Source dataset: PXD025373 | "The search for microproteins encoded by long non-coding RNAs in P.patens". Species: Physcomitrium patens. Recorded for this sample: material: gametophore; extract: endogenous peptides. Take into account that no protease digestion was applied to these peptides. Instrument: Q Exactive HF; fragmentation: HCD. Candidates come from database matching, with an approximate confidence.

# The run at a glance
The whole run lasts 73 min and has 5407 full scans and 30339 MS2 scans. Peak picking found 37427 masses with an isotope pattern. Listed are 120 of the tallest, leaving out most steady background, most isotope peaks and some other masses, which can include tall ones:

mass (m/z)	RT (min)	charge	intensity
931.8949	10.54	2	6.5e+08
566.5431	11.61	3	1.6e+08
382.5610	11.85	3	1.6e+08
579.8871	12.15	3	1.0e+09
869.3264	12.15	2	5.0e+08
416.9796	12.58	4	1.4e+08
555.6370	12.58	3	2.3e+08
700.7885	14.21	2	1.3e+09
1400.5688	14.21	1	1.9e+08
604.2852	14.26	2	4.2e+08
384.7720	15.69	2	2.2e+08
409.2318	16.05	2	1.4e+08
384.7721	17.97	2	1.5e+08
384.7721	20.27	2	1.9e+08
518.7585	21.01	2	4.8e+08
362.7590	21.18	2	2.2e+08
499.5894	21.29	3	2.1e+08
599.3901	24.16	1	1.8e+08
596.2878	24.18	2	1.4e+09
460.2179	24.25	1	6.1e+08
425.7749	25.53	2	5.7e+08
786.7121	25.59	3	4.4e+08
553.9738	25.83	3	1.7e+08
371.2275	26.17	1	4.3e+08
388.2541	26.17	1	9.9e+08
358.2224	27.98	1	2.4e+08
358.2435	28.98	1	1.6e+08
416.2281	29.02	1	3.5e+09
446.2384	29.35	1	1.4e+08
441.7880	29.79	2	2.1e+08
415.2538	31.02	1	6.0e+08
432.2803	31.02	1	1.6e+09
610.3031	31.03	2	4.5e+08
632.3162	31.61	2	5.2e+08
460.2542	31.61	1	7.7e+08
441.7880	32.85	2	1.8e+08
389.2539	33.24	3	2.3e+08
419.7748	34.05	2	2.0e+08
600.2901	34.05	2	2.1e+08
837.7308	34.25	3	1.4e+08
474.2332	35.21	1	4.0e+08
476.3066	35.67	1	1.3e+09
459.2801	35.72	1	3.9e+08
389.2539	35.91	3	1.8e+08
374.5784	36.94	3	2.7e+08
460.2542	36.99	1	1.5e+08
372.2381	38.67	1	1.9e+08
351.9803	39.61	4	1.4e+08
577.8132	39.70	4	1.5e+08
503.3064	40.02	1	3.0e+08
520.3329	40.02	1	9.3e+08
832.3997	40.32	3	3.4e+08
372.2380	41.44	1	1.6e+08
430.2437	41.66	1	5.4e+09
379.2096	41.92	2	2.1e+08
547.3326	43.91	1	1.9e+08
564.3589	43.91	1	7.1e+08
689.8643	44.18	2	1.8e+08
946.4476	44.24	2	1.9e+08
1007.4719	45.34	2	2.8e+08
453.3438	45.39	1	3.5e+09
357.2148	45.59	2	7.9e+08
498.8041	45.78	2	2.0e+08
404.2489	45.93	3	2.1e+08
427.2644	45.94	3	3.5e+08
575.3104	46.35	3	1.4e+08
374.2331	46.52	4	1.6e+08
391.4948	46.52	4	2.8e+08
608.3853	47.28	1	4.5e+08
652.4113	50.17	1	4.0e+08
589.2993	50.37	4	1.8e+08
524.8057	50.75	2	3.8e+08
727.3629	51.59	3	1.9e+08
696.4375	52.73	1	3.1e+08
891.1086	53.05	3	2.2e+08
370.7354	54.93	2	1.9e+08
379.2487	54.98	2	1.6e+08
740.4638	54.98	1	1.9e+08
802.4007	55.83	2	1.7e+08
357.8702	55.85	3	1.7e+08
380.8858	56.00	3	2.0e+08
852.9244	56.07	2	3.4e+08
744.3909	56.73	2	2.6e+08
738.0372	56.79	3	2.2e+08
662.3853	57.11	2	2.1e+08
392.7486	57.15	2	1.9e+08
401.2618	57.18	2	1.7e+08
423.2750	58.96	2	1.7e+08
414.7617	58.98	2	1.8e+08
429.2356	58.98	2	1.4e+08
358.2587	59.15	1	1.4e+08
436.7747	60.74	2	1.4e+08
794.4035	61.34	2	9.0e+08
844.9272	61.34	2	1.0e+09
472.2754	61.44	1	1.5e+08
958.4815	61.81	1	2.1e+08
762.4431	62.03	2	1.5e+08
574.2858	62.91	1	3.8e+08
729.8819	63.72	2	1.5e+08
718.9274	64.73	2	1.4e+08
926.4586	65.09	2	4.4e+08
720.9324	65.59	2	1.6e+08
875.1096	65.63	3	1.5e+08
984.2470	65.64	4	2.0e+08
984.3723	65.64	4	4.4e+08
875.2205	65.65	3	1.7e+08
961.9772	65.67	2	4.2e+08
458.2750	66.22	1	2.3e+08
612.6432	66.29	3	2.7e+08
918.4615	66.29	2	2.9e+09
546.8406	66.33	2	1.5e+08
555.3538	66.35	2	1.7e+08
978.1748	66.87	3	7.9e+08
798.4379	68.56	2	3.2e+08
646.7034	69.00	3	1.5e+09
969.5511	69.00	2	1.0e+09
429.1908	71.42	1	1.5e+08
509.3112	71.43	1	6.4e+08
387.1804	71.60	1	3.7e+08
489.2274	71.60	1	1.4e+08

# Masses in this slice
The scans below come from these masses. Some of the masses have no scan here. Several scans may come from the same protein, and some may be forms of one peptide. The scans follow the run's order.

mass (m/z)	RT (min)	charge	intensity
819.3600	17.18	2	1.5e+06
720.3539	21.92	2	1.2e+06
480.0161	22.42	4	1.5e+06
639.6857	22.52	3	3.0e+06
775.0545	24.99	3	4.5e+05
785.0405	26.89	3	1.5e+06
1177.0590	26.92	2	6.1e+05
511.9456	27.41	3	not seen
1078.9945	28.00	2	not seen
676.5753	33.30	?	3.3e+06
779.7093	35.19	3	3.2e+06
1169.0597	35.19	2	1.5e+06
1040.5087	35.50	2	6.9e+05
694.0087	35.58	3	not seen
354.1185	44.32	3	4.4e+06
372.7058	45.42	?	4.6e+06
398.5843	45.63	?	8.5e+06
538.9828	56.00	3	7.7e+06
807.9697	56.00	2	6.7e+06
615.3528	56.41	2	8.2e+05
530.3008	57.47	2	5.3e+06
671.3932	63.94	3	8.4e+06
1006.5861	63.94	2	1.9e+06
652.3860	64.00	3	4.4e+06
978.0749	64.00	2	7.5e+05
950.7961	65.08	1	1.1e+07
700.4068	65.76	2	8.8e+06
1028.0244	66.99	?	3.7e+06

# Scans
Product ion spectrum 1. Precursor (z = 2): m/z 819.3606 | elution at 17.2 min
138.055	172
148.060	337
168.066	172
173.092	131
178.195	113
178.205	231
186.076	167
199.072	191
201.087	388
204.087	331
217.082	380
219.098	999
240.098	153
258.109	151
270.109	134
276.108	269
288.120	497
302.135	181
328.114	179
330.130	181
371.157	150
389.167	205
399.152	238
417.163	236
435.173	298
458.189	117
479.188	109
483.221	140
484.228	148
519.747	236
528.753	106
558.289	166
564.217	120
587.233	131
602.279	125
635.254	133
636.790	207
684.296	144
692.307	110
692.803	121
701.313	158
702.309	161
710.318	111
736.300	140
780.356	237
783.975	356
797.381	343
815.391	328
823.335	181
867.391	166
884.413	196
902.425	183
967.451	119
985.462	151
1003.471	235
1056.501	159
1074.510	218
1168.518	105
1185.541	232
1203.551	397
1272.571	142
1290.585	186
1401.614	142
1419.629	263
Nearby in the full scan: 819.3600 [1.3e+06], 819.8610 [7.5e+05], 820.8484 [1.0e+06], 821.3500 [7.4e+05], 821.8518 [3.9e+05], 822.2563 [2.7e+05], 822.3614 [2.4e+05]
Assignment: EQKDSNLSTAESEAE - firm
Peak labels: 148.06 is y1, 173.09 is internal TA, 199.07 is internal ES-H2O, 201.09 is y2-H2O, 217.08 is internal ES, 219.10 is y2, 240.10 is b2-H2O, 258.11 is b2, 270.11 is internal AES-H2O, 288.12 is internal AES, 302.14 is internal TAE, 330.13 is y3-H2O, 389.17 is internal STAE, 417.16 is y4-H2O, 435.17 is y4, 483.22 is b4-H2O, 528.75 is b10-H2O 2+, 564.22 is y5, 602.28 is b11 2+, 635.25 is y6, 636.79 is b12-H2O 2+, 684.30 is b6-H2O, 701.31 is b13-H2O 2+, 702.31 is b6, 710.32 is b13 2+, 736.30 is y7, 797.38 is b7-H2O, 815.39 is b7, 823.34 is y8, 884.41 is b8-H2O, 902.43 is b8, 985.46 is b9-H2O, 1003.47 is b9, 1056.50 is b10-H2O, 1074.51 is b10, 1185.54 is b11-H2O, 1203.55 is b11, 1272.57 is b12-H2O, 1290.59 is b12, 1401.61 is b13-H2O, 1419.63 is b13

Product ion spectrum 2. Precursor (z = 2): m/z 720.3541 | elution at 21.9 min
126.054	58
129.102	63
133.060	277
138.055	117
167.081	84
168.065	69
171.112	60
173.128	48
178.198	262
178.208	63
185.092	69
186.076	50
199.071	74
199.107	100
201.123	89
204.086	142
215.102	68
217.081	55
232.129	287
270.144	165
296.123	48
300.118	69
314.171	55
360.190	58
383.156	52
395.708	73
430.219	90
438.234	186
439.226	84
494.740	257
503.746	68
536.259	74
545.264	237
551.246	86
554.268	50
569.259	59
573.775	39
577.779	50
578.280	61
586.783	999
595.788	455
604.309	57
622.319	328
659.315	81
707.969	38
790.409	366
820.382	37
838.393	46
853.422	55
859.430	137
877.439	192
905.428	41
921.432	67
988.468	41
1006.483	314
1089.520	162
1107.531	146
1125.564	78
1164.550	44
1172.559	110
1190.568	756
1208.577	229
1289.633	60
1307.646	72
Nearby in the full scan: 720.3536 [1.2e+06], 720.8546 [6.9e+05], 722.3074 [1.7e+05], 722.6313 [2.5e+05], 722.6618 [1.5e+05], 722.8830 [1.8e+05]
Assignment: TPAPAPSPASETTVN - fair; else PTAPAPSPASETTVN - speculative
Peak labels under the best match: 133.06 is y1, 167.08 is internal PS-H2O, 171.11 is a2, 173.13 is internal TV-CO, 185.09 is internal PS, 199.07 is internal SE-H2O, 199.11 is b2, 201.12 is internal TV, 215.10 is y2-NH3, 217.08 is internal SE, 232.13 is y2, 270.14 is b3, 438.23 is b5, 569.26 is internal PSPASE, 604.31 is b7-H2O, 622.32 is b7, 790.41 is b9, 859.43 is b10-H2O, 877.44 is b10, 905.43 is y9, 988.47 is b11-H2O, 1006.48 is b11, 1089.52 is b12-H2O, 1107.53 is b12, 1190.57 is b13-H2O, 1208.58 is b13, 1289.63 is b14-H2O, 1307.65 is b14

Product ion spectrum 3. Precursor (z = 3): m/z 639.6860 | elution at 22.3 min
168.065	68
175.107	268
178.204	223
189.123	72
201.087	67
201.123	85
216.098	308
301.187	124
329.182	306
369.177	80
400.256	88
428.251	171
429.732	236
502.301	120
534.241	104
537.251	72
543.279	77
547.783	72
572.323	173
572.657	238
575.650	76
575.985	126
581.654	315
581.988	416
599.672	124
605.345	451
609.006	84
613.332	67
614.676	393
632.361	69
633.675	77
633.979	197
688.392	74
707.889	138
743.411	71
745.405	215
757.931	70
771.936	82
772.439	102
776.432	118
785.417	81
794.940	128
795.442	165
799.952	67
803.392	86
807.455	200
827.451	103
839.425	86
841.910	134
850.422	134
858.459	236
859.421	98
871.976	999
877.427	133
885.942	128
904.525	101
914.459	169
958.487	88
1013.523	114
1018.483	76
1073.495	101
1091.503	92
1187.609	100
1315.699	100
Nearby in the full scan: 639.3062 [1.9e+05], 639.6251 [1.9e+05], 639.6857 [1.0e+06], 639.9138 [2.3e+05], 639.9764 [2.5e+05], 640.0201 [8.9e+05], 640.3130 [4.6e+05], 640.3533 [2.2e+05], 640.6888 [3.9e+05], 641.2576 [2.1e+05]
Assignment: SGALVKGYKVENKPAAEVG - firm
Peak labels: 175.11 is y2, 216.10 is b3, 301.19 is a4, 329.18 is b4, 369.18 is internal PAAE, 400.26 is a5, 428.25 is b5, 502.30 is b10 2+, 543.28 is y6, 745.41 is y14 2+, 771.94 is b15 2+, 772.44 is b15 2+ isotope, 776.43 is b8, 785.42 is y8, 794.94 is y15 2+, 795.44 is y15 2+ isotope, 807.46 is b16 2+, 871.98 is b17 2+, 904.53 is b9, 914.46 is y9, 1013.52 is y10

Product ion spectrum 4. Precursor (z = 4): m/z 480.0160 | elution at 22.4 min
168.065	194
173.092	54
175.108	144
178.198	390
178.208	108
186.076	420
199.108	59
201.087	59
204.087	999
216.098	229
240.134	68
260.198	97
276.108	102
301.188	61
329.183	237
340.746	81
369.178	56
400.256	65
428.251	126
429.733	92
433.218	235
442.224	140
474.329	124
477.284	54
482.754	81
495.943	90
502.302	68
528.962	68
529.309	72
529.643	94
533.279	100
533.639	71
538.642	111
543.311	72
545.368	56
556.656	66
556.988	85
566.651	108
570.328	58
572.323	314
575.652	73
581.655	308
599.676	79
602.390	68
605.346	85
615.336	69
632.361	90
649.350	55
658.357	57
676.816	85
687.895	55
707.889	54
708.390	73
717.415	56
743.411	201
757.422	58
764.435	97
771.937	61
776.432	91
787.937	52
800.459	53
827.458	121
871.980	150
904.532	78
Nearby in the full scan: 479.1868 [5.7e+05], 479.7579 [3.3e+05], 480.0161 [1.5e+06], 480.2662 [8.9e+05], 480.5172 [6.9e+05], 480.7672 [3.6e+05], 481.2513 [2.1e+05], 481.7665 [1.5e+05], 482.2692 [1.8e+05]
Same neutral mass as scan 3, at another charge and at about the same time. Shared peaks include scan 3's b4, b5, b8, b9, b10 2+, b15 2+, b17 2+ and y2.
Assignment: SGALVKGYKVENKPAAEVG - firm
Peak labels: 175.11 is y2, 216.10 is b3, 240.13 is internal PAA, 301.19 is a4, 329.18 is b4, 369.18 is internal PAAE, 400.26 is a5, 428.25 is b5, 477.28 is internal KGYK, 502.30 is b10 2+, 538.64 is b16 3+, 581.66 is b17 3+, 615.34 is b12-NH3 2+, 687.90 is b13 2+, 771.94 is b15 2+, 776.43 is b8, 871.98 is b17 2+, 904.53 is b9

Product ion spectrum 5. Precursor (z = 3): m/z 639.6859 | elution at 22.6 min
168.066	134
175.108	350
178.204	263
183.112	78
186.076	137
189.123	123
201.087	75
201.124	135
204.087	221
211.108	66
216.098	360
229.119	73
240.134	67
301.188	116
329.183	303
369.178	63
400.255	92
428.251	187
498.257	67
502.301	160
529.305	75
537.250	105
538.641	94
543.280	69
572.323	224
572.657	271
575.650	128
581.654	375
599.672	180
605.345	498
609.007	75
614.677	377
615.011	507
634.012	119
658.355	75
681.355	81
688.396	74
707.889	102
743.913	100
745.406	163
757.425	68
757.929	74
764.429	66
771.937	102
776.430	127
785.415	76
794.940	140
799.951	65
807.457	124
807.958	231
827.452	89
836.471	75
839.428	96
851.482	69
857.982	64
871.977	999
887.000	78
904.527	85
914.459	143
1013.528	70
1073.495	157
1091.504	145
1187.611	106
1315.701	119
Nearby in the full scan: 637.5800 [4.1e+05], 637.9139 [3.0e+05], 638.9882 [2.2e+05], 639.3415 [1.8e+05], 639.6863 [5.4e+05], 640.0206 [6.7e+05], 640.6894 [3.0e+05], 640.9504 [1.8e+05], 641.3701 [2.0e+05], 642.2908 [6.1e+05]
The same precursor as scan 3 and at about the same time. The peaks in common include that scan's b17 2+, y2, y6, y8, y9, y10, y14 2+ and y15 2+.
Assignment: SGALVKGYKVENKPAAEVG - firm
Peak labels: 175.11 is y2, 216.10 is b3, 240.13 is internal PAA, 301.19 is a4, 329.18 is b4, 369.18 is internal PAAE, 400.26 is a5, 428.25 is b5, 498.26 is y10-H2O 2+, 502.30 is b10 2+, 543.28 is y6, 634.01 is parent-NH3 3+, 681.36 is y13 2+, 745.41 is y14 2+, 771.94 is b15 2+, 776.43 is b8, 785.42 is y8, 794.94 is y15 2+, 807.46 is b16 2+, 807.96 is b16 2+ isotope, 851.48 is y16 2+, 871.98 is b17 2+, 887.00 is y17 2+, 904.53 is b9, 914.46 is y9, 1013.53 is y10

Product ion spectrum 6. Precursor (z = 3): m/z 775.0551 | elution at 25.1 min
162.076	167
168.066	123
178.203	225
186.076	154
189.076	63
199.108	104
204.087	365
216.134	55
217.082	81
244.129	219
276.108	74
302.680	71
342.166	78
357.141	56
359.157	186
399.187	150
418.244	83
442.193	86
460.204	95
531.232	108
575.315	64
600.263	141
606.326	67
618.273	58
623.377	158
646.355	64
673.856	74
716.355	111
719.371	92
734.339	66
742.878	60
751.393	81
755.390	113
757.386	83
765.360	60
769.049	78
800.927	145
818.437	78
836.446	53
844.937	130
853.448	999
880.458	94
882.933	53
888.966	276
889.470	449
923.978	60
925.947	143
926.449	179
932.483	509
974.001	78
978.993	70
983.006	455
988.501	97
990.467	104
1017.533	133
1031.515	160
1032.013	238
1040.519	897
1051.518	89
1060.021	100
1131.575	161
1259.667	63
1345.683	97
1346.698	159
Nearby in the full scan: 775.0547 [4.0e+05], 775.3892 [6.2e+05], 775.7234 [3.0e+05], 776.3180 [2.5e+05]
Assignment: SGVDTSAPVYSKNGAAVREQTVS - firm
Peak labels: 216.13 is a3, 217.08 is internal DT, 244.13 is b3, 359.16 is b4, 442.19 is b5-H2O, 460.20 is b5, 575.32 is internal PVYSK, 600.26 is b7-H2O, 618.27 is b7, 673.86 is y13 2+, 719.37 is y6, 755.39 is y14 2+, 769.05 is parent-H2O 3+, 818.44 is y7, 844.94 is y16-NH3 2+, 853.45 is y16 2+, 880.46 is y17-NH3 2+, 888.97 is y17 2+, 889.47 is y8, 923.98 is y18-NH3 2+, 932.48 is y18 2+, 974.00 is y19-H2O 2+, 983.01 is y19 2+, 1017.53 is y10, 1031.52 is y20-H2O 2+, 1032.01 is y20-NH3 2+, 1040.52 is y20 2+, 1051.52 is b21-NH3 2+, 1060.02 is b21 2+, 1131.58 is y11, 1259.67 is y12, 1346.70 is y13

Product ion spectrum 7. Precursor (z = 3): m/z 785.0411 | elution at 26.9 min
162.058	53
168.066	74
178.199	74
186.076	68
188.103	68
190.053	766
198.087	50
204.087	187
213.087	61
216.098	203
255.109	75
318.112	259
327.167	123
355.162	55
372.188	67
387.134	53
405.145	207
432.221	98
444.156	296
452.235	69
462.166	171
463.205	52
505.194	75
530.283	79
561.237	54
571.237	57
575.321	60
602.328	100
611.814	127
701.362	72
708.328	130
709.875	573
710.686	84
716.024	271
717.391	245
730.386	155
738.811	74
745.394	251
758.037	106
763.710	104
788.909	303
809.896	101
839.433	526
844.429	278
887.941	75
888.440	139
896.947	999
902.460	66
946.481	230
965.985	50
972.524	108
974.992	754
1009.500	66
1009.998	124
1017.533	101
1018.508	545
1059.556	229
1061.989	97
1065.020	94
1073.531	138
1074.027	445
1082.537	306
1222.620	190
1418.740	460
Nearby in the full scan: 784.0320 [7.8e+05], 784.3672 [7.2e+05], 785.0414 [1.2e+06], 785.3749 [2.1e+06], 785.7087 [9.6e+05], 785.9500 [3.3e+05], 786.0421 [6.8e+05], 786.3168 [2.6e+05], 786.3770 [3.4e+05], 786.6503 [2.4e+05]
Assignment: [Acetyl]-M[Oxidation]QSGVDTSAPVYSKNGAAVREQ - firm
Peak labels: 162.06 is a1, 188.10 is internal QS-CO, 190.05 is b1, 198.09 is internal QS-H2O, 216.10 is internal QS, 318.11 is b2, 372.19 is internal QSGV, 387.13 is b3-H2O, 405.15 is b3, 432.22 is y3, 444.16 is b4-H2O, 462.17 is b4, 530.28 is y10 2+, 561.24 is b5, 575.32 is internal PVYSK, 602.33 is y5, 611.81 is y11 2+, 701.36 is y13-NH3 2+, 709.88 is y13 2+, 730.39 is y7, 745.39 is y14 2+, 763.71 is parent-CH4SO 3+, 788.91 is y15 2+, 839.43 is y16 2+, 844.43 is y8, 887.94 is y17-H2O 2+, 888.44 is y17-NH3 2+, 896.95 is y17 2+, 946.48 is y18 2+, 965.99 is y19-H2O 2+, 972.52 is y9, 974.99 is y19 2+, 1009.50 is y20-H2O 2+, 1010.00 is y20-NH3 2+, 1018.51 is y20 2+, 1059.56 is y10, 1073.53 is y21-H2O 2+, 1074.03 is y21-NH3 2+, 1082.54 is y21 2+, 1222.62 is y11, 1418.74 is y13

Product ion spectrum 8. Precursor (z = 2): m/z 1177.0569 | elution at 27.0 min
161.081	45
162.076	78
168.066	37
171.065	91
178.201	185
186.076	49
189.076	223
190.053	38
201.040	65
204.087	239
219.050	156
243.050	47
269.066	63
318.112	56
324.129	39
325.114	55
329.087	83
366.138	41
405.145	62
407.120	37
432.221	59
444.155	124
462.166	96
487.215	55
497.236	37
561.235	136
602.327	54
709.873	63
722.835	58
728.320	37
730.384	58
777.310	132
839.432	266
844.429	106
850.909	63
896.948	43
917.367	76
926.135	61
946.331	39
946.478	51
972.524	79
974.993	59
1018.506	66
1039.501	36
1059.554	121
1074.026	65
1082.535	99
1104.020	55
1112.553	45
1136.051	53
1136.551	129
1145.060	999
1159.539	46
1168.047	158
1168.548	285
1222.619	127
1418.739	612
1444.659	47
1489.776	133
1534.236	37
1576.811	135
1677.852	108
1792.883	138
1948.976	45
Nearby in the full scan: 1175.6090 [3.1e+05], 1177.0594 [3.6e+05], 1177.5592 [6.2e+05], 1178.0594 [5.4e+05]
The same neutral mass as scan 7, at another charge and at about the same time. The peaks in common include that scan's y13, y13 2+, y16 2+, y17 2+, y18 2+, y19 2+, y20 2+ and y21 2+.
Assignment: [Acetyl]-M[Oxidation]QSGVDTSAPVYSKNGAAVREQ - firm
Peak labels: 190.05 is b1, 318.11 is b2, 405.15 is b3, 432.22 is y3, 444.16 is b4-H2O, 462.17 is b4, 497.24 is b5-CH4SO, 561.24 is b5, 602.33 is y5, 709.87 is y13 2+, 730.38 is y7, 777.31 is b7, 839.43 is y16 2+, 844.43 is y8, 896.95 is y17 2+, 917.37 is b9-H2O, 946.48 is y18 2+, 972.52 is y9, 974.99 is y19 2+, 1018.51 is y20 2+, 1039.50 is b20 2+, 1059.55 is y10, 1074.03 is y21-NH3 2+, 1082.54 is y21 2+, 1104.02 is b21 2+, 1145.06 is parent-CH4SO 2+, 1168.05 is parent-H2O 2+, 1168.55 is parent-NH3 2+, 1222.62 is y11, 1418.74 is y13, 1489.78 is y14, 1576.81 is y15, 1677.85 is y16, 1792.88 is y17, 1948.98 is y19

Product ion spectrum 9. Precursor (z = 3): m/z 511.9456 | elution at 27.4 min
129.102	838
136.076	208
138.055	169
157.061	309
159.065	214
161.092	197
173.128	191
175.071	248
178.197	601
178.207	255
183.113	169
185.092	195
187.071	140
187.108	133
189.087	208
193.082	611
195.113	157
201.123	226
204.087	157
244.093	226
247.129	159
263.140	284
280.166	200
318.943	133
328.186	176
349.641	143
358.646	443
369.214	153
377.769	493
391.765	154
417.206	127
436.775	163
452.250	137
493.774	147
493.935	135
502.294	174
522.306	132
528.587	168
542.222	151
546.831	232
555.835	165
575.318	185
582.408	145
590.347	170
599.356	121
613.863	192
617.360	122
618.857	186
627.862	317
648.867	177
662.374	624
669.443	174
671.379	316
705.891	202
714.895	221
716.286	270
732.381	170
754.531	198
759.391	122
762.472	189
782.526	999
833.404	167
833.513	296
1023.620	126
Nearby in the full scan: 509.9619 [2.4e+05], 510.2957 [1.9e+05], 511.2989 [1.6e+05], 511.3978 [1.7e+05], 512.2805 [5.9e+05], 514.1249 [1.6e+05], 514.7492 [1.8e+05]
Assignment: AKRLISLPSGSSGSSS - firm
Peak labels: 175.07 is y2-H2O, 183.11 is b2-NH3, 193.08 is y2, 391.77 is b7 2+, 546.83 is b11-H2O 2+, 555.84 is b11 2+, 582.41 is b5, 590.35 is b12-H2O 2+, 599.36 is b12 2+, 618.86 is b13-H2O 2+, 627.86 is b13 2+, 662.37 is b14-H2O 2+, 669.44 is b6, 671.38 is b14 2+, 705.89 is b15-H2O 2+, 714.90 is b15 2+, 754.53 is a7, 782.53 is b7

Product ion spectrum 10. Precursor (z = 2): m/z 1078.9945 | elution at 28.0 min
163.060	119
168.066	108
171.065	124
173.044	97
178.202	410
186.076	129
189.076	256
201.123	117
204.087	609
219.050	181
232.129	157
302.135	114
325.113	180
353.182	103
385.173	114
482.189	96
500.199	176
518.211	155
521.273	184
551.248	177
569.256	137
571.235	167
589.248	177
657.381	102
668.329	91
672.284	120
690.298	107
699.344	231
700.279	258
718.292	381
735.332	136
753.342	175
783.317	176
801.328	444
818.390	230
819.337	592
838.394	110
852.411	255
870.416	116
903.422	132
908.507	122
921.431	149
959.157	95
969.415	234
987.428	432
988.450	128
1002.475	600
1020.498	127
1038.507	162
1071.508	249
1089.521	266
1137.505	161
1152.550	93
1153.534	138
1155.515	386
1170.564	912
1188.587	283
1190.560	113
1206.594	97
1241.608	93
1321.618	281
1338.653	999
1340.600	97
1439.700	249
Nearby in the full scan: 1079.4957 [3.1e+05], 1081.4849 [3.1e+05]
Assignment: TAESEAETPAPAPSPASETTVN - good
Peak labels: 201.12 is internal TV, 232.13 is y2, 302.14 is b3, 353.18 is internal PAPS, 385.17 is internal PASE, 500.20 is b5-H2O, 518.21 is b5, 521.27 is internal PAPAPS, 569.26 is internal PSPASE, 571.24 is b6-H2O, 589.25 is b6, 690.30 is a7, 700.28 is b7-H2O, 718.29 is b7, 801.33 is b8-H2O, 818.39 is y8, 819.34 is b8, 969.42 is b10-H2O, 987.43 is b10, 1002.48 is y10, 1137.51 is b12-H2O, 1152.55 is y12-H2O, 1153.53 is y12-NH3, 1155.52 is b12, 1170.56 is y12, 1241.61 is y13, 1321.62 is y14-NH3, 1338.65 is y14, 1439.70 is y15

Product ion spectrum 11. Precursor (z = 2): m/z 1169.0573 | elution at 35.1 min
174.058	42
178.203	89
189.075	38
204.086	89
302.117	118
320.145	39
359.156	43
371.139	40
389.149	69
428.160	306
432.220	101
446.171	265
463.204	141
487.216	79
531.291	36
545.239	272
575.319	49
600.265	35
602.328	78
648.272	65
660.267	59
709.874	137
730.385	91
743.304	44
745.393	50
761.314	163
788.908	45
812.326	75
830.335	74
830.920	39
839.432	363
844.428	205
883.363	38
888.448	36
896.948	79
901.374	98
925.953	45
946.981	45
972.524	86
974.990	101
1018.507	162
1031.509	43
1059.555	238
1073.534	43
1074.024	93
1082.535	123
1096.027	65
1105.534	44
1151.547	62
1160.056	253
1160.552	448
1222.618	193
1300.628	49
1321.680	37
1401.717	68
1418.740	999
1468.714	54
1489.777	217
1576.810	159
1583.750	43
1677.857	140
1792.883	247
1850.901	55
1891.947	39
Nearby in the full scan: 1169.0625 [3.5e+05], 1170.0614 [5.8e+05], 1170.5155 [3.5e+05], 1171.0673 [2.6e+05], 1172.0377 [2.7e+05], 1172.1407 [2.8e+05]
Compared with scan 8, the neutral mass is about 16.00 Da lighter. Recurring here: scan 8's y15, y16, y16 2+, y17, y17 2+, y19 2+, y20 2+ and y21 2+. Moved by the same mass: that scan's b1 to 174.06, b2 to 302.12, b3 to 389.15, b4 to 446.17, b5 to 545.24.
Assignment: [Acetyl]-MQSGVDTSAPVYSKNGAAVREQ - firm
Peak labels: 174.06 is b1, 302.12 is b2, 359.16 is internal SGVD, 371.14 is b3-H2O, 389.15 is b3, 428.16 is b4-H2O, 432.22 is y3, 446.17 is b4, 531.29 is y4, 545.24 is b5, 575.32 is internal PVYSK, 602.33 is y5, 660.27 is b6, 709.87 is y13 2+, 730.39 is y7, 743.30 is b7-H2O, 745.39 is y14 2+, 761.31 is b7, 788.91 is y15 2+, 830.34 is b8-H2O, 830.92 is y16-NH3 2+, 839.43 is y16 2+, 844.43 is y8, 896.95 is y17 2+, 901.37 is b9-H2O, 972.52 is y9, 974.99 is y19 2+, 1018.51 is y20 2+, 1031.51 is b20 2+, 1059.56 is y10, 1073.53 is y21-H2O 2+, 1074.02 is y21-NH3 2+, 1082.54 is y21 2+, 1096.03 is b21 2+, 1160.06 is parent-H2O 2+, 1160.55 is parent-NH3 2+, 1222.62 is y11, 1321.68 is y12, 1401.72 is y13-NH3, 1418.74 is y13, 1489.78 is y14, 1576.81 is y15, 1677.86 is y16, 1792.88 is y17, 1891.95 is y18

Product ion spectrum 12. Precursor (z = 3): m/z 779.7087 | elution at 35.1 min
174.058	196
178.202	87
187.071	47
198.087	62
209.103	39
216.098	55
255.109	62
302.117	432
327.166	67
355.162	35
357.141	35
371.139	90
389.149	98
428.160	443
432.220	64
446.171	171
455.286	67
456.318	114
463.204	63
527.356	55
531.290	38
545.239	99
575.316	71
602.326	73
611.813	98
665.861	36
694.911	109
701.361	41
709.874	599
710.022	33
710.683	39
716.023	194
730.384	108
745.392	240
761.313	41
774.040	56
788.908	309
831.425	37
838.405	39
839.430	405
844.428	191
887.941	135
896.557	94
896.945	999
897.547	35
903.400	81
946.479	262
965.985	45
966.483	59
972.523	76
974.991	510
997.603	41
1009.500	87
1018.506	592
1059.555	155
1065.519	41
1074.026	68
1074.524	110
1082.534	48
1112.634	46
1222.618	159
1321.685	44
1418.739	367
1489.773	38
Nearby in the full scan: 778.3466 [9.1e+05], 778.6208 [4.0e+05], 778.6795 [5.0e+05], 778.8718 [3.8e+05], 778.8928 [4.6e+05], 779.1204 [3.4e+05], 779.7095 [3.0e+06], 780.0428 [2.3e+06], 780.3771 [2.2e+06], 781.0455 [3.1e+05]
Same neutral mass as scan 11, in a different charge state and at about the same time. Shared peaks include that scan's y14, y14 2+, y15 2+, y16 2+, y17 2+, y19 2+, y20 2+ and y21 2+.
Assignment: [Acetyl]-MQSGVDTSAPVYSKNGAAVREQ - firm
Peak labels: 174.06 is b1, 198.09 is internal QS-H2O, 216.10 is internal QS, 302.12 is b2, 371.14 is b3-H2O, 389.15 is b3, 428.16 is b4-H2O, 432.22 is y3, 446.17 is b4, 531.29 is y4, 545.24 is b5, 575.32 is internal PVYSK, 602.33 is y5, 611.81 is y11 2+, 701.36 is y13-NH3 2+, 709.87 is y13 2+, 730.38 is y7, 745.39 is y14 2+, 761.31 is b7, 774.04 is parent-NH3 3+, 788.91 is y15 2+, 839.43 is y16 2+, 844.43 is y8, 887.94 is y17-H2O 2+, 896.95 is y17 2+, 946.48 is y18 2+, 965.99 is y19-H2O 2+, 966.48 is y19-NH3 2+, 972.52 is y9, 974.99 is y19 2+, 1009.50 is y20-H2O 2+, 1018.51 is y20 2+, 1059.56 is y10, 1074.03 is y21-NH3 2+, 1074.52 is y21-NH3 2+ isotope, 1082.53 is y21 2+, 1222.62 is y11, 1321.69 is y12, 1418.74 is y13, 1489.77 is y14
Probably co-isolated: GEEEDTGAQIAPIVK [z=2] - 187.07 is b2, 456.32 is y4, 527.36 is y5, 896.56 is y9, 997.60 is y10, 1112.63 is y11

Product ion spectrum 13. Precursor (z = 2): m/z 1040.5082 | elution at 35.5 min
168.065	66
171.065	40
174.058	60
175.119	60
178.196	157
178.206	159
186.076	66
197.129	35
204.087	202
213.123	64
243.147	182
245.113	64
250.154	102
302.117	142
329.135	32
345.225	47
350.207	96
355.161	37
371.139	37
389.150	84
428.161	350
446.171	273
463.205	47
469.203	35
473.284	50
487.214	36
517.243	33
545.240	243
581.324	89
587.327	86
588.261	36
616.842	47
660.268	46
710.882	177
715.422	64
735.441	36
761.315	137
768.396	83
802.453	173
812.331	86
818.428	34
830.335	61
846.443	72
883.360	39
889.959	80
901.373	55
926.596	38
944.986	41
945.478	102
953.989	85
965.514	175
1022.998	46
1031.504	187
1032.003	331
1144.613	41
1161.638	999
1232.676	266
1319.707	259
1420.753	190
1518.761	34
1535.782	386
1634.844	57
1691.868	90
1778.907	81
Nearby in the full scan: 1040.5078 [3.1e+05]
Relative to scan 11, this peptide measures about 257.10 Da lighter. The peaks in common include scan 11's b1, b2, b3, b4, b5, b6 and b7. Shifted by that mass: that scan's y3 to 175.12 (y1 here), y5 to 345.23 (y3 here), y7 to 473.28 (y5 here), y8 to 587.33 (y6 here), y9 to 715.42 (y7 here).
Assignment: [Acetyl]-MQSGVDTSAPVYSKNGAAVR - firm
Peak labels: 174.06 is b1, 175.12 is y1, 197.13 is internal PV, 243.15 is internal KN, 302.12 is b2, 345.23 is y3, 371.14 is b3-H2O, 389.15 is b3, 428.16 is b4-H2O, 446.17 is b4, 473.28 is y5, 517.24 is a5, 545.24 is b5, 581.32 is y11 2+, 587.33 is y6, 616.84 is y12 2+, 660.27 is b6, 710.88 is y14 2+, 715.42 is y7, 761.32 is b7, 768.40 is y15 2+, 802.45 is y8, 830.34 is b8-H2O, 846.44 is y17 2+, 889.96 is y18 2+, 901.37 is b9-H2O, 944.99 is y19-H2O 2+, 945.48 is y19-NH3 2+, 953.99 is y19 2+, 965.51 is y9, 1031.50 is parent-H2O 2+, 1032.00 is parent-NH3 2+, 1144.61 is y11-NH3, 1161.64 is y11, 1232.68 is y12, 1319.71 is y13, 1420.75 is y14, 1518.76 is y15-NH3, 1535.78 is y15, 1634.84 is y16, 1691.87 is y17, 1778.91 is y18

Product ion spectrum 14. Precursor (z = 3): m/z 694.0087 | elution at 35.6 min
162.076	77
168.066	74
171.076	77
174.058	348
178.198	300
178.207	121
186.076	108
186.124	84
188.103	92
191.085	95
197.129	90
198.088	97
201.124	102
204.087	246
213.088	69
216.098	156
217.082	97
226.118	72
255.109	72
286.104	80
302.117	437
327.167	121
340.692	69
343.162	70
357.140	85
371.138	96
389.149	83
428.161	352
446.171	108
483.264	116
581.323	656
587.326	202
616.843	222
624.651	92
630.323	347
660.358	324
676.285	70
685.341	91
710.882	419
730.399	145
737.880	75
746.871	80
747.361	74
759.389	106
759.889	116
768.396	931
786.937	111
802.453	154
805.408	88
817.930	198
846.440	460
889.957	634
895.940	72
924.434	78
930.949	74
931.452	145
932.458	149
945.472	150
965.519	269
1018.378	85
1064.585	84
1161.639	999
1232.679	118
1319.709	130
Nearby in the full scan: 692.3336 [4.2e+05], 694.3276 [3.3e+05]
Same neutral mass as scan 13, at another charge and at about the same time. Recurring here: scan 13's y11 2+, y12, y12 2+, y13, y14 2+, y15 2+, y17 2+ and y18 2+.
Assignment: [Acetyl]-MQSGVDTSAPVYSKNGAAVR - firm
Peak labels: 174.06 is b1, 188.10 is internal QS-CO, 197.13 is internal PV, 198.09 is internal QS-H2O, 216.10 is internal QS, 217.08 is internal DT, 302.12 is b2, 371.14 is b3-H2O, 389.15 is b3, 428.16 is b4-H2O, 446.17 is b4, 483.26 is y9 2+, 581.32 is y11 2+, 587.33 is y6, 616.84 is y12 2+, 660.36 is y13 2+, 710.88 is y14 2+, 759.39 is y15-H2O 2+, 759.89 is y15-NH3 2+, 768.40 is y15 2+, 802.45 is y8, 817.93 is y16 2+, 846.44 is y17 2+, 889.96 is y18 2+, 945.47 is y19-NH3 2+, 965.52 is y9, 1064.59 is y10, 1161.64 is y11, 1232.68 is y12, 1319.71 is y13

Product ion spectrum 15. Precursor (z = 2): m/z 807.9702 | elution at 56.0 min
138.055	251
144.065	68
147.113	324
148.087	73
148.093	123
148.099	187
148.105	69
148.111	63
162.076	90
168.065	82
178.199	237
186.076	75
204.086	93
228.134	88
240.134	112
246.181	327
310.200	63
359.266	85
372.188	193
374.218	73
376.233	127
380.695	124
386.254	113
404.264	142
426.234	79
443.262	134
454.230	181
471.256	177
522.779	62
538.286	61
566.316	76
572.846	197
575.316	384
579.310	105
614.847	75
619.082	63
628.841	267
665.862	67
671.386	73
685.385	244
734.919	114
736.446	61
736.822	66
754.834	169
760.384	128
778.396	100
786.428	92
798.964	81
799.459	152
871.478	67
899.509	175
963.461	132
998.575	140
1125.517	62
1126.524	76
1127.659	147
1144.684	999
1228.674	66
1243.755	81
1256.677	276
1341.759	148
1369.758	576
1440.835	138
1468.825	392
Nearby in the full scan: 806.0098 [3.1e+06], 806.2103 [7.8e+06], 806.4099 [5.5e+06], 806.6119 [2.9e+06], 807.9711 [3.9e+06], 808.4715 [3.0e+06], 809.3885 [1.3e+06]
Assignment: GSLNVPFRLGSGALVK - good
Peak labels: 147.11 is y1, 228.13 is internal LN, 240.13 is b3-H2O, 246.18 is y2, 359.27 is y3, 372.19 is b4, 443.26 is a5, 454.23 is b5-NH3, 471.26 is b5, 572.85 is y11 2+, 628.84 is b13 2+, 685.39 is b14 2+, 734.92 is b15 2+, 798.96 is parent-H2O 2+, 799.46 is parent-NH3 2+, 871.48 is b8, 1127.66 is y11-NH3, 1144.68 is y11, 1228.67 is a13, 1243.76 is y12, 1256.68 is b13, 1341.76 is a14, 1369.76 is b14, 1440.84 is a15, 1468.83 is b15

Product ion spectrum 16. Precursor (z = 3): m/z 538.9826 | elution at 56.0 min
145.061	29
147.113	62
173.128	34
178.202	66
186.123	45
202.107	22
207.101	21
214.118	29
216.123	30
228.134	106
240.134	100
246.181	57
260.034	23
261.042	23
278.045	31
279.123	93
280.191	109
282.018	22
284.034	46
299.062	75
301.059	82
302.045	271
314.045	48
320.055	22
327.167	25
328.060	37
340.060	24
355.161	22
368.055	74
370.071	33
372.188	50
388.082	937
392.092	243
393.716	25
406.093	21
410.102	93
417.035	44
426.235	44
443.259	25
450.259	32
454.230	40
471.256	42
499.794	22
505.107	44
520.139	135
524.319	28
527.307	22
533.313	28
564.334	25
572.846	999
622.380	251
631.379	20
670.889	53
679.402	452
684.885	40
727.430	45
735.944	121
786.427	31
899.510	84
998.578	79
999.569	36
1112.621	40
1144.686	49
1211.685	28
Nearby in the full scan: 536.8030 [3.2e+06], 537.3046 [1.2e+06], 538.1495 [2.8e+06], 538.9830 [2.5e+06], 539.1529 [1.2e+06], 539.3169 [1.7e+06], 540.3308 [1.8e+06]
The same neutral mass as scan 15, at another charge and at about the same time. The peaks in common include that scan's b4, b5, y1, y2, y11 and y11 2+.
Assignment: GSLNVPFRLGSGALVK - firm
Peak labels: 145.06 is b2, 147.11 is y1, 186.12 is internal NV-CO, 214.12 is internal NV, 228.13 is internal LN, 240.13 is b3-H2O, 246.18 is y2, 355.16 is b4-NH3, 372.19 is b4, 443.26 is a5, 454.23 is b5-NH3, 471.26 is b5, 524.32 is y10 2+, 564.33 is y11-NH3 2+, 572.85 is y11 2+, 622.38 is y12 2+, 631.38 is y7, 670.89 is y13-NH3 2+, 679.40 is y13 2+, 727.43 is y8-NH3, 735.94 is y14 2+, 1144.69 is y11

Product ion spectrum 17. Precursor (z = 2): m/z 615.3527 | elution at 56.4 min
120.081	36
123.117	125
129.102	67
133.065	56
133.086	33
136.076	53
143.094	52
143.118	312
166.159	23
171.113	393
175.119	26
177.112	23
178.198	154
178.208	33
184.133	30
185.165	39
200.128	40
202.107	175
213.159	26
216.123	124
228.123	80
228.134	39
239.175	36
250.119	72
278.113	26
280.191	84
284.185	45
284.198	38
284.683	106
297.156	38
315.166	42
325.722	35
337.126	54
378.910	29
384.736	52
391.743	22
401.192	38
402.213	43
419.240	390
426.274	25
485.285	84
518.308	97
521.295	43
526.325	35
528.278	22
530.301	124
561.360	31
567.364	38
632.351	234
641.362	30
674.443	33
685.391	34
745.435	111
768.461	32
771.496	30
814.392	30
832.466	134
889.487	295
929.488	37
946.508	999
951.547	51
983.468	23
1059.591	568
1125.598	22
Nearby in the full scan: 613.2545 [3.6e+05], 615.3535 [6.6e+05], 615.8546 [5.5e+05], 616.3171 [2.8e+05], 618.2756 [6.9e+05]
Assignment: AVLGGSLNVPFR - firm
Peak labels: 120.08 is imm. F, 143.12 is a2, 171.11 is b2, 175.12 is y1, 185.17 is internal VL-CO, 213.16 is internal VL, 228.13 is internal LN, 284.20 is b3, 297.16 is internal SLN-H2O, 315.17 is internal SLN, 402.21 is y3-NH3, 419.24 is y3, 518.31 is y4, 521.30 is y10-H2O 2+, 530.30 is y10 2+, 632.35 is y5, 745.44 is y6, 832.47 is y7, 889.49 is y8, 929.49 is y9-NH3, 946.51 is y9, 1059.59 is y10

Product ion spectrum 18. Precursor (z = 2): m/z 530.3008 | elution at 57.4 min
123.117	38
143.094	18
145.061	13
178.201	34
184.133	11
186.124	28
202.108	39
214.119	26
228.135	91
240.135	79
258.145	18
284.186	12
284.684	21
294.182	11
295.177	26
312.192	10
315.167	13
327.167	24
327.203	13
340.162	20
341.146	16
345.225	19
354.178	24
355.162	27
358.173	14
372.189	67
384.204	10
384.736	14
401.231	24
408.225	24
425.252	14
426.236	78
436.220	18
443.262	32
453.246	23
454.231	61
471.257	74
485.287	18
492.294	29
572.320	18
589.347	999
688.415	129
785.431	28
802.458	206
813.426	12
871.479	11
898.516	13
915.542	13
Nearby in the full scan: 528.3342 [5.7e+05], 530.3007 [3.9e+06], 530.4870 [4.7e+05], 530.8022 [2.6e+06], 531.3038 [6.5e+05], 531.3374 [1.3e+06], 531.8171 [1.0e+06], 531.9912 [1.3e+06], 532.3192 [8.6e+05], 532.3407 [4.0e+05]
Relative to scan 15, this peptide measures about 555.34 Da lighter. Shared peaks include scan 15's b4, b5 and b8. Shifted by that mass, divided by the ion's charge: that scan's y11 to 589.35 (y5 here), y11 2+ to 295.18 (y5 2+ here), y12 to 688.42 (y6 here).
Assignment: GSLNVPFRLG - firm
Peak labels: 145.06 is b2, 186.12 is internal NV-CO, 214.12 is internal NV, 228.14 is internal LN, 240.14 is b3-H2O, 258.15 is b3, 295.18 is y5 2+, 315.17 is internal SLN, 327.20 is internal LNV, 345.23 is y3, 354.18 is b4-H2O, 355.16 is b4-NH3, 372.19 is b4, 401.23 is internal PFR, 443.26 is a5, 453.25 is b5-H2O, 454.23 is b5-NH3, 471.26 is b5, 492.29 is y4, 572.32 is y5-NH3, 589.35 is y5, 688.42 is y6, 785.43 is y7-NH3, 802.46 is y7, 871.48 is b8, 898.52 is y8-NH3, 915.54 is y8

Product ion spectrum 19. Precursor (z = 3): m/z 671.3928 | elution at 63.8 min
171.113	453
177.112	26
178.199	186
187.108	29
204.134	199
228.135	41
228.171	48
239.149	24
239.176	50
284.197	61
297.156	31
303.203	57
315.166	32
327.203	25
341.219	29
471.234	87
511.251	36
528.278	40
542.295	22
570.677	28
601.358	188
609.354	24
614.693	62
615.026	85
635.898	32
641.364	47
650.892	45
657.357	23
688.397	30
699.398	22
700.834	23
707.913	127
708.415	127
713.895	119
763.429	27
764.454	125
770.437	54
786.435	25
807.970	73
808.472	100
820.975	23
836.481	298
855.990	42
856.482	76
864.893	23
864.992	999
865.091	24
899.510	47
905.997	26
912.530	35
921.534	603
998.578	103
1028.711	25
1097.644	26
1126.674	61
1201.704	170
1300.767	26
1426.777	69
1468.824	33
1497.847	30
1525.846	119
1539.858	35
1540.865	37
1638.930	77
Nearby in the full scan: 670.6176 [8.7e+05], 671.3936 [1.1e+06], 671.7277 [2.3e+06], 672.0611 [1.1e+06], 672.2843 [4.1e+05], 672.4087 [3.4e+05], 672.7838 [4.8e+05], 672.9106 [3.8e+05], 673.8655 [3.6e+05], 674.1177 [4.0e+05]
Compared with scan 17, this peptide measures about 782.47 Da heavier. Recurring here: that scan's b2 and b3. Shifted by that mass, divided by the ion's charge: that scan's y3 to 1201.70 (y12 here), y4 to 1300.77 (y13 here), y10 2+ to 921.53 (y19 2+ here).
Assignment: AVLGGSLNVPFRLGSGALVKG - firm
Peak labels: 171.11 is b2, 187.11 is y2-NH3, 204.13 is y2, 228.14 is internal LN, 228.17 is internal VK, 284.20 is b3, 297.16 is internal SLN-H2O, 303.20 is y3, 315.17 is internal SLN, 327.20 is internal LNV, 341.22 is b4, 601.36 is y12 2+, 614.69 is y19 3+, 615.03 is y19 3+ isotope, 650.89 is y13 2+, 688.40 is y8, 699.40 is y14-NH3 2+, 707.91 is y14 2+, 708.42 is y14 2+ isotope, 763.43 is b16 2+, 764.45 is y15 2+, 807.97 is y16 2+, 808.47 is y16 2+ isotope, 836.48 is y17 2+, 855.99 is y18-H2O 2+, 856.48 is y18-NH3 2+, 864.99 is y18 2+, 912.53 is y19-H2O 2+, 921.53 is y19 2+, 1201.70 is y12, 1300.77 is y13, 1468.82 is b15, 1497.85 is a16, 1525.85 is b16

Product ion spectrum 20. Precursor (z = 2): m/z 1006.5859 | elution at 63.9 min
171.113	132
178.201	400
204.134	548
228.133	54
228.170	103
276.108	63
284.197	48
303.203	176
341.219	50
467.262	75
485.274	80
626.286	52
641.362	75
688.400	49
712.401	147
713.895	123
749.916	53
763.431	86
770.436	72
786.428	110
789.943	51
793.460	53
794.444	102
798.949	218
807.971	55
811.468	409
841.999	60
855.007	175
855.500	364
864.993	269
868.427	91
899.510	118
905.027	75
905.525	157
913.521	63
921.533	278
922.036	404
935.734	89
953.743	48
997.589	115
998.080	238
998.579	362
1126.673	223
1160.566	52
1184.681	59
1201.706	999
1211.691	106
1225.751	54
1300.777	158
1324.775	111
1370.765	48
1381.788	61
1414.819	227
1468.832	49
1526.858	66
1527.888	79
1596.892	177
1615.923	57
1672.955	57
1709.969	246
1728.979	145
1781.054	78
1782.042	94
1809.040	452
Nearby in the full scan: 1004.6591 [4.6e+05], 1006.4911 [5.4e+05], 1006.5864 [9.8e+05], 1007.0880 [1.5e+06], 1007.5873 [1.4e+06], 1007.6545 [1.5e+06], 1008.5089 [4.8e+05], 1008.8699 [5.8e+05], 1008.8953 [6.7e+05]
The same neutral mass as scan 19, in a different charge state and at about the same time. Shared peaks include that scan's y2, y3, y8, y12, y13, y16 2+, y18 2+ and y19 2+.
Assignment: AVLGGSLNVPFRLGSGALVKG - firm
Peak labels: 171.11 is b2, 204.13 is y2, 228.13 is internal LN, 228.17 is internal VK, 284.20 is b3, 303.20 is y3, 341.22 is b4, 467.26 is b6-H2O, 485.27 is b6, 688.40 is y8, 712.40 is b8, 763.43 is b16 2+, 789.94 is b17-H2O 2+, 793.46 is b9-H2O, 794.44 is b9-NH3, 798.95 is b17 2+, 807.97 is y16 2+, 811.47 is b9, 864.99 is y18 2+, 905.03 is b19 2+, 905.53 is b19 2+ isotope, 921.53 is y19 2+, 922.04 is y19 2+ isotope, 997.59 is parent-H2O 2+, 998.08 is parent-NH3 2+, 998.58 is parent-NH3 2+ isotope, 1184.68 is y12-NH3, 1201.71 is y12, 1211.69 is b12, 1300.78 is y13, 1324.78 is b13, 1381.79 is b14, 1414.82 is y14, 1468.83 is b15, 1596.89 is b17, 1709.97 is b18, 1728.98 is y18, 1781.05 is a19, 1809.04 is b19

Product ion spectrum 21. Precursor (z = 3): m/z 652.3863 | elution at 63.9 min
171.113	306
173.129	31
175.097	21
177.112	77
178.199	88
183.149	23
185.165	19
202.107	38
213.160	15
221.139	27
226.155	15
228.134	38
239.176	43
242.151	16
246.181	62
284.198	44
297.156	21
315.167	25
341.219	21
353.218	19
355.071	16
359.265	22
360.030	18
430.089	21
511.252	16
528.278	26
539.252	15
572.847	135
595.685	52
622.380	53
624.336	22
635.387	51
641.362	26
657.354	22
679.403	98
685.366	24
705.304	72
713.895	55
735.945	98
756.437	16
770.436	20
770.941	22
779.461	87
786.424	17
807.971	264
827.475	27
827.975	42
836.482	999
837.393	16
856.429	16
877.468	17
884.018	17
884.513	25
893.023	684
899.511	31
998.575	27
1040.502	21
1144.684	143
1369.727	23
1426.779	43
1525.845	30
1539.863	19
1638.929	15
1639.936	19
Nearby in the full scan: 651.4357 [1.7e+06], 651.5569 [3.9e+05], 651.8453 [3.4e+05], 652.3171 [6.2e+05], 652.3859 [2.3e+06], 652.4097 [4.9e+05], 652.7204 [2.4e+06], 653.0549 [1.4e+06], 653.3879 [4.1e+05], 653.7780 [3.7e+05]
Compared with scan 19, this peptide measures about 57.02 Da lighter. Recurring here: scan 19's b2, b3, b4 and b16. Shifted by that mass, divided by the ion's charge: scan 19's y3 to 246.18 (y2 here), y12 to 1144.68 (y11 here), y12 2+ to 572.85 (y11 2+ here), y13 2+ to 622.38 (y12 2+ here), y14 2+ to 679.40 (y13 2+ here).
Assignment: AVLGGSLNVPFRLGSGALVK - firm
Peak labels: 171.11 is b2, 185.17 is internal VL-CO, 213.16 is internal VL, 228.13 is internal LN, 242.15 is internal GAL, 246.18 is y2, 284.20 is b3, 297.16 is internal SLN-H2O, 315.17 is internal SLN, 341.22 is b4, 359.27 is y3, 572.85 is y11 2+, 595.69 is y18 3+, 622.38 is y12 2+, 679.40 is y13 2+, 735.95 is y14 2+, 770.94 is y15-NH3 2+, 779.46 is y15 2+, 807.97 is y16 2+, 827.48 is y17-H2O 2+, 827.98 is y17-NH3 2+, 836.48 is y17 2+, 884.02 is y18-H2O 2+, 884.51 is y18-NH3 2+, 893.02 is y18 2+, 1144.68 is y11, 1525.85 is b16

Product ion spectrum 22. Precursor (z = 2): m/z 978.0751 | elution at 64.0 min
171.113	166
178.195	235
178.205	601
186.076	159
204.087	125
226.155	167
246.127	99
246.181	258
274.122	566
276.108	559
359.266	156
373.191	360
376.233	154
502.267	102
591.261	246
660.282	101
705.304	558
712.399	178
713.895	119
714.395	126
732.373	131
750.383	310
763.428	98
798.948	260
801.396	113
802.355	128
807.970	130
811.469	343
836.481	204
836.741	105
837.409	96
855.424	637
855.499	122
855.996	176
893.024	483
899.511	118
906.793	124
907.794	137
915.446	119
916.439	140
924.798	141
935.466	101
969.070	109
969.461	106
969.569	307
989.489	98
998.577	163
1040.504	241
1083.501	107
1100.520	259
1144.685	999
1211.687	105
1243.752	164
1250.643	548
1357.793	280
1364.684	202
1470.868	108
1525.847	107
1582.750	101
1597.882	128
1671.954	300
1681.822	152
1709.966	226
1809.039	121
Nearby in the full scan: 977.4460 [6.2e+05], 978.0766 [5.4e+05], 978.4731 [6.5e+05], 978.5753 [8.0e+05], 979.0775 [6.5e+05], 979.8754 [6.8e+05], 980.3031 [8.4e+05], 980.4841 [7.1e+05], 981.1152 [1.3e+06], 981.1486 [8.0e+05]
The same neutral mass as scan 21, in a different charge state and at about the same time. Shared peaks include scan 21's b2, b16, y2, y3, y11, y16 2+, y17 2+ and y18 2+.
Assignment: AVLGGSLNVPFRLGSGALVK - firm
Peak labels: 171.11 is b2, 246.18 is y2, 359.27 is y3, 712.40 is b8, 763.43 is b16 2+, 798.95 is b17 2+, 807.97 is y16 2+, 811.47 is b9, 836.48 is y17 2+, 893.02 is y18 2+, 969.07 is parent-H2O 2+, 969.57 is parent-NH3 2+, 1144.69 is y11, 1211.69 is b12, 1243.75 is y12, 1357.79 is y13, 1470.87 is y14, 1525.85 is b16, 1671.95 is y17, 1709.97 is b18, 1809.04 is b19

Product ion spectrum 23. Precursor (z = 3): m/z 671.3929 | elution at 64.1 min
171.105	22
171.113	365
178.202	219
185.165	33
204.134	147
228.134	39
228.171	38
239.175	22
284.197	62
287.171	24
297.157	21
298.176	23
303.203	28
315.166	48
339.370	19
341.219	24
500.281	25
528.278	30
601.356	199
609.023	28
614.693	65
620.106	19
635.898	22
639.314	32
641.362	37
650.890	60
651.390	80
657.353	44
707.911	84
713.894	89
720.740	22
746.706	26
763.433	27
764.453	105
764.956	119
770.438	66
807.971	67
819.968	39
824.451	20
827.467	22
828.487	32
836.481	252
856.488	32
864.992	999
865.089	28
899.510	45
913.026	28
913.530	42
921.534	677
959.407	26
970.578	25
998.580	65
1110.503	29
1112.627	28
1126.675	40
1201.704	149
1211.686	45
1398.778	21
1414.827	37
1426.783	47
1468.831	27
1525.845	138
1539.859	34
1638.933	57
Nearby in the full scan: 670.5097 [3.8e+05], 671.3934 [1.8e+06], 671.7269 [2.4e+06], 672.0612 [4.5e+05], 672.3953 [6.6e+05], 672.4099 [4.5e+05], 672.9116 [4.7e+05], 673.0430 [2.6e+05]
The same precursor as scan 19 and at about the same time. The peaks in common include scan 19's y13 2+, y14 2+, y15 2+, y16 2+, y17 2+, y18 2+, y19 2+ and y19 3+.
Assignment: AVLGGSLNVPFRLGSGALVKG - firm
Peak labels: 171.11 is b2, 204.13 is y2, 228.13 is internal LN, 228.17 is internal VK, 284.20 is b3, 297.16 is internal SLN-H2O, 303.20 is y3, 315.17 is internal SLN, 341.22 is b4, 601.36 is y12 2+, 614.69 is y19 3+, 650.89 is y13 2+, 651.39 is y13 2+ isotope, 707.91 is y14 2+, 763.43 is b16 2+, 764.45 is y15 2+, 764.96 is y15 2+ isotope, 807.97 is y16 2+, 836.48 is y17 2+, 864.99 is y18 2+, 913.03 is y19-NH3 2+, 913.53 is y19-NH3 2+ isotope, 921.53 is y19 2+, 1201.70 is y12, 1211.69 is b12, 1414.83 is y14, 1468.83 is b15, 1525.85 is b16

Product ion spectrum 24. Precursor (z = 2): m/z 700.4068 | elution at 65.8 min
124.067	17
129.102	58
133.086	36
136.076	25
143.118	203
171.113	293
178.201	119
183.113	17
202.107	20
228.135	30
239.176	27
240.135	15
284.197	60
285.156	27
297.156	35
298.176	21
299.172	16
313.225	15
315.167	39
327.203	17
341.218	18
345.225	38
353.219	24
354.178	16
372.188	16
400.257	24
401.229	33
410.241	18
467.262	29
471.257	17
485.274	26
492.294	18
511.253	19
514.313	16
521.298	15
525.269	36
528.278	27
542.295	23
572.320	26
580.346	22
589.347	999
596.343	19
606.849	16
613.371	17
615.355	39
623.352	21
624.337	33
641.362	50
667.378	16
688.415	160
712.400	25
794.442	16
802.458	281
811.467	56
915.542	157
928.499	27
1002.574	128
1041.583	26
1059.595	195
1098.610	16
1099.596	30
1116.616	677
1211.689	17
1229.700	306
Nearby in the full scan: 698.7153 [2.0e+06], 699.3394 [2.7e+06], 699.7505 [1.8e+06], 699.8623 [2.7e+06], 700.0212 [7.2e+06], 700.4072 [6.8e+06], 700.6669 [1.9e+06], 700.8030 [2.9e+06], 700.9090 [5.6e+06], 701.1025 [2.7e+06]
Compared with scan 17, the neutral mass is about 170.11 Da heavier. Recurring here: that scan's b2 and b3. Shifted by that mass: scan 17's y1 to 345.23 (y3 here), y3 to 589.35 (y5 here), y4 to 688.42 (y6 here), y5 to 802.46 (y7 here), y6 to 915.54 (y8 here).
Assignment: AVLGGSLNVPFRLG - firm
Peak labels: 143.12 is a2, 171.11 is b2, 228.14 is internal LN, 284.20 is b3, 297.16 is internal SLN-H2O, 313.23 is a4, 315.17 is internal SLN, 327.20 is internal LNV, 341.22 is b4, 345.23 is y3, 372.19 is internal GSLN, 401.23 is internal PFR, 467.26 is b6-H2O, 485.27 is b6, 492.29 is y4, 514.31 is internal PFRL, 521.30 is y10-H2O 2+, 572.32 is y5-NH3, 580.35 is b7-H2O, 589.35 is y5, 615.36 is y12 2+, 688.42 is y6, 712.40 is b8, 794.44 is b9-NH3, 802.46 is y7, 811.47 is b9, 915.54 is y8, 1002.57 is y9, 1041.58 is y10-H2O, 1059.60 is y10, 1098.61 is y11-H2O, 1099.60 is y11-NH3, 1116.62 is y11, 1211.69 is b12, 1229.70 is y12

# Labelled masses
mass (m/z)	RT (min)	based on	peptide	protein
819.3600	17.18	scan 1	EQKDSNLSTAESEAE	GST N-terminal domain-containing protein (A0A2K1KUA5)
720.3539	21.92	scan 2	TPAPAPSPASETTVN (uncertain)	GST N-terminal domain-containing protein (A0A2K1KUA5), if the peptide is right
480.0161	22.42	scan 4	SGALVKGYKVENKPAAEVG	GST N-terminal domain-containing protein (A0A2K1KUA5)
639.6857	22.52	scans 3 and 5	SGALVKGYKVENKPAAEVG	GST N-terminal domain-containing protein (A0A2K1KUA5)
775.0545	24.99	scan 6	SGVDTSAPVYSKNGAAVREQTVS	alanine transaminase (A0A2K1JYI1)
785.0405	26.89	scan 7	[Acetyl]-M[Oxidation]QSGVDTSAPVYSKNGAAVREQ	alanine transaminase (A0A2K1JYI1)
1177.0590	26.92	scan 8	[Acetyl]-M[Oxidation]QSGVDTSAPVYSKNGAAVREQ	alanine transaminase (A0A2K1JYI1)
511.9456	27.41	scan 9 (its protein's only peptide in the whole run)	AKRLISLPSGSSGSSS	histone deacetylase (A0A2K1KH05) (rests on one peptide)
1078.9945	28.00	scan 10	TAESEAETPAPAPSPASETTVN	GST N-terminal domain-containing protein (A0A2K1KUA5)
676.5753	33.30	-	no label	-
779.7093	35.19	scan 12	[Acetyl]-MQSGVDTSAPVYSKNGAAVREQ	alanine transaminase (A0A2K1JYI1)
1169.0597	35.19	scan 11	[Acetyl]-MQSGVDTSAPVYSKNGAAVREQ	alanine transaminase (A0A2K1JYI1)
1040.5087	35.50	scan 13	[Acetyl]-MQSGVDTSAPVYSKNGAAVR	alanine transaminase (A0A2K1JYI1)
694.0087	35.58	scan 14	[Acetyl]-MQSGVDTSAPVYSKNGAAVR	alanine transaminase (A0A2K1JYI1)
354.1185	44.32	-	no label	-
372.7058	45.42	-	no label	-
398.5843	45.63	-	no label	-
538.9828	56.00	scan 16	GSLNVPFRLGSGALVK	GST N-terminal domain-containing protein (A0A2K1KUA5)
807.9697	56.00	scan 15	GSLNVPFRLGSGALVK	GST N-terminal domain-containing protein (A0A2K1KUA5)
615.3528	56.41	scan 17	AVLGGSLNVPFR	GST N-terminal domain-containing protein (A0A2K1KUA5)
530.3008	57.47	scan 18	GSLNVPFRLG	GST N-terminal domain-containing protein (A0A2K1KUA5)
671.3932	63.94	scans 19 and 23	AVLGGSLNVPFRLGSGALVKG	GST N-terminal domain-containing protein (A0A2K1KUA5)
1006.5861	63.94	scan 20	AVLGGSLNVPFRLGSGALVKG	GST N-terminal domain-containing protein (A0A2K1KUA5)
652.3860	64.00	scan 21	AVLGGSLNVPFRLGSGALVK	GST N-terminal domain-containing protein (A0A2K1KUA5)
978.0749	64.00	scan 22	AVLGGSLNVPFRLGSGALVK	GST N-terminal domain-containing protein (A0A2K1KUA5)
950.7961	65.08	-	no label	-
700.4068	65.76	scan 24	AVLGGSLNVPFRLG	GST N-terminal domain-containing protein (A0A2K1KUA5)
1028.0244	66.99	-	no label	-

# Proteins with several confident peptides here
- Scans 1, 3, 4, 5, 10, 15, 16, 17, 18, 19, 20, 21, 22, 23 and 24: 9 peptides of GST N-terminal domain-containing protein (LOC112280458, A0A2K1KUA5). These scans cover residues 43-72 and 89-121 of its 347 residues. Scan 2 may belong here too.
- Scans 6, 7, 8, 11, 12, 13 and 14: 3 peptides of alanine transaminase (LOC112287353, A0A2K1JYI1). These scans cover residues 1-25 of its 519 residues.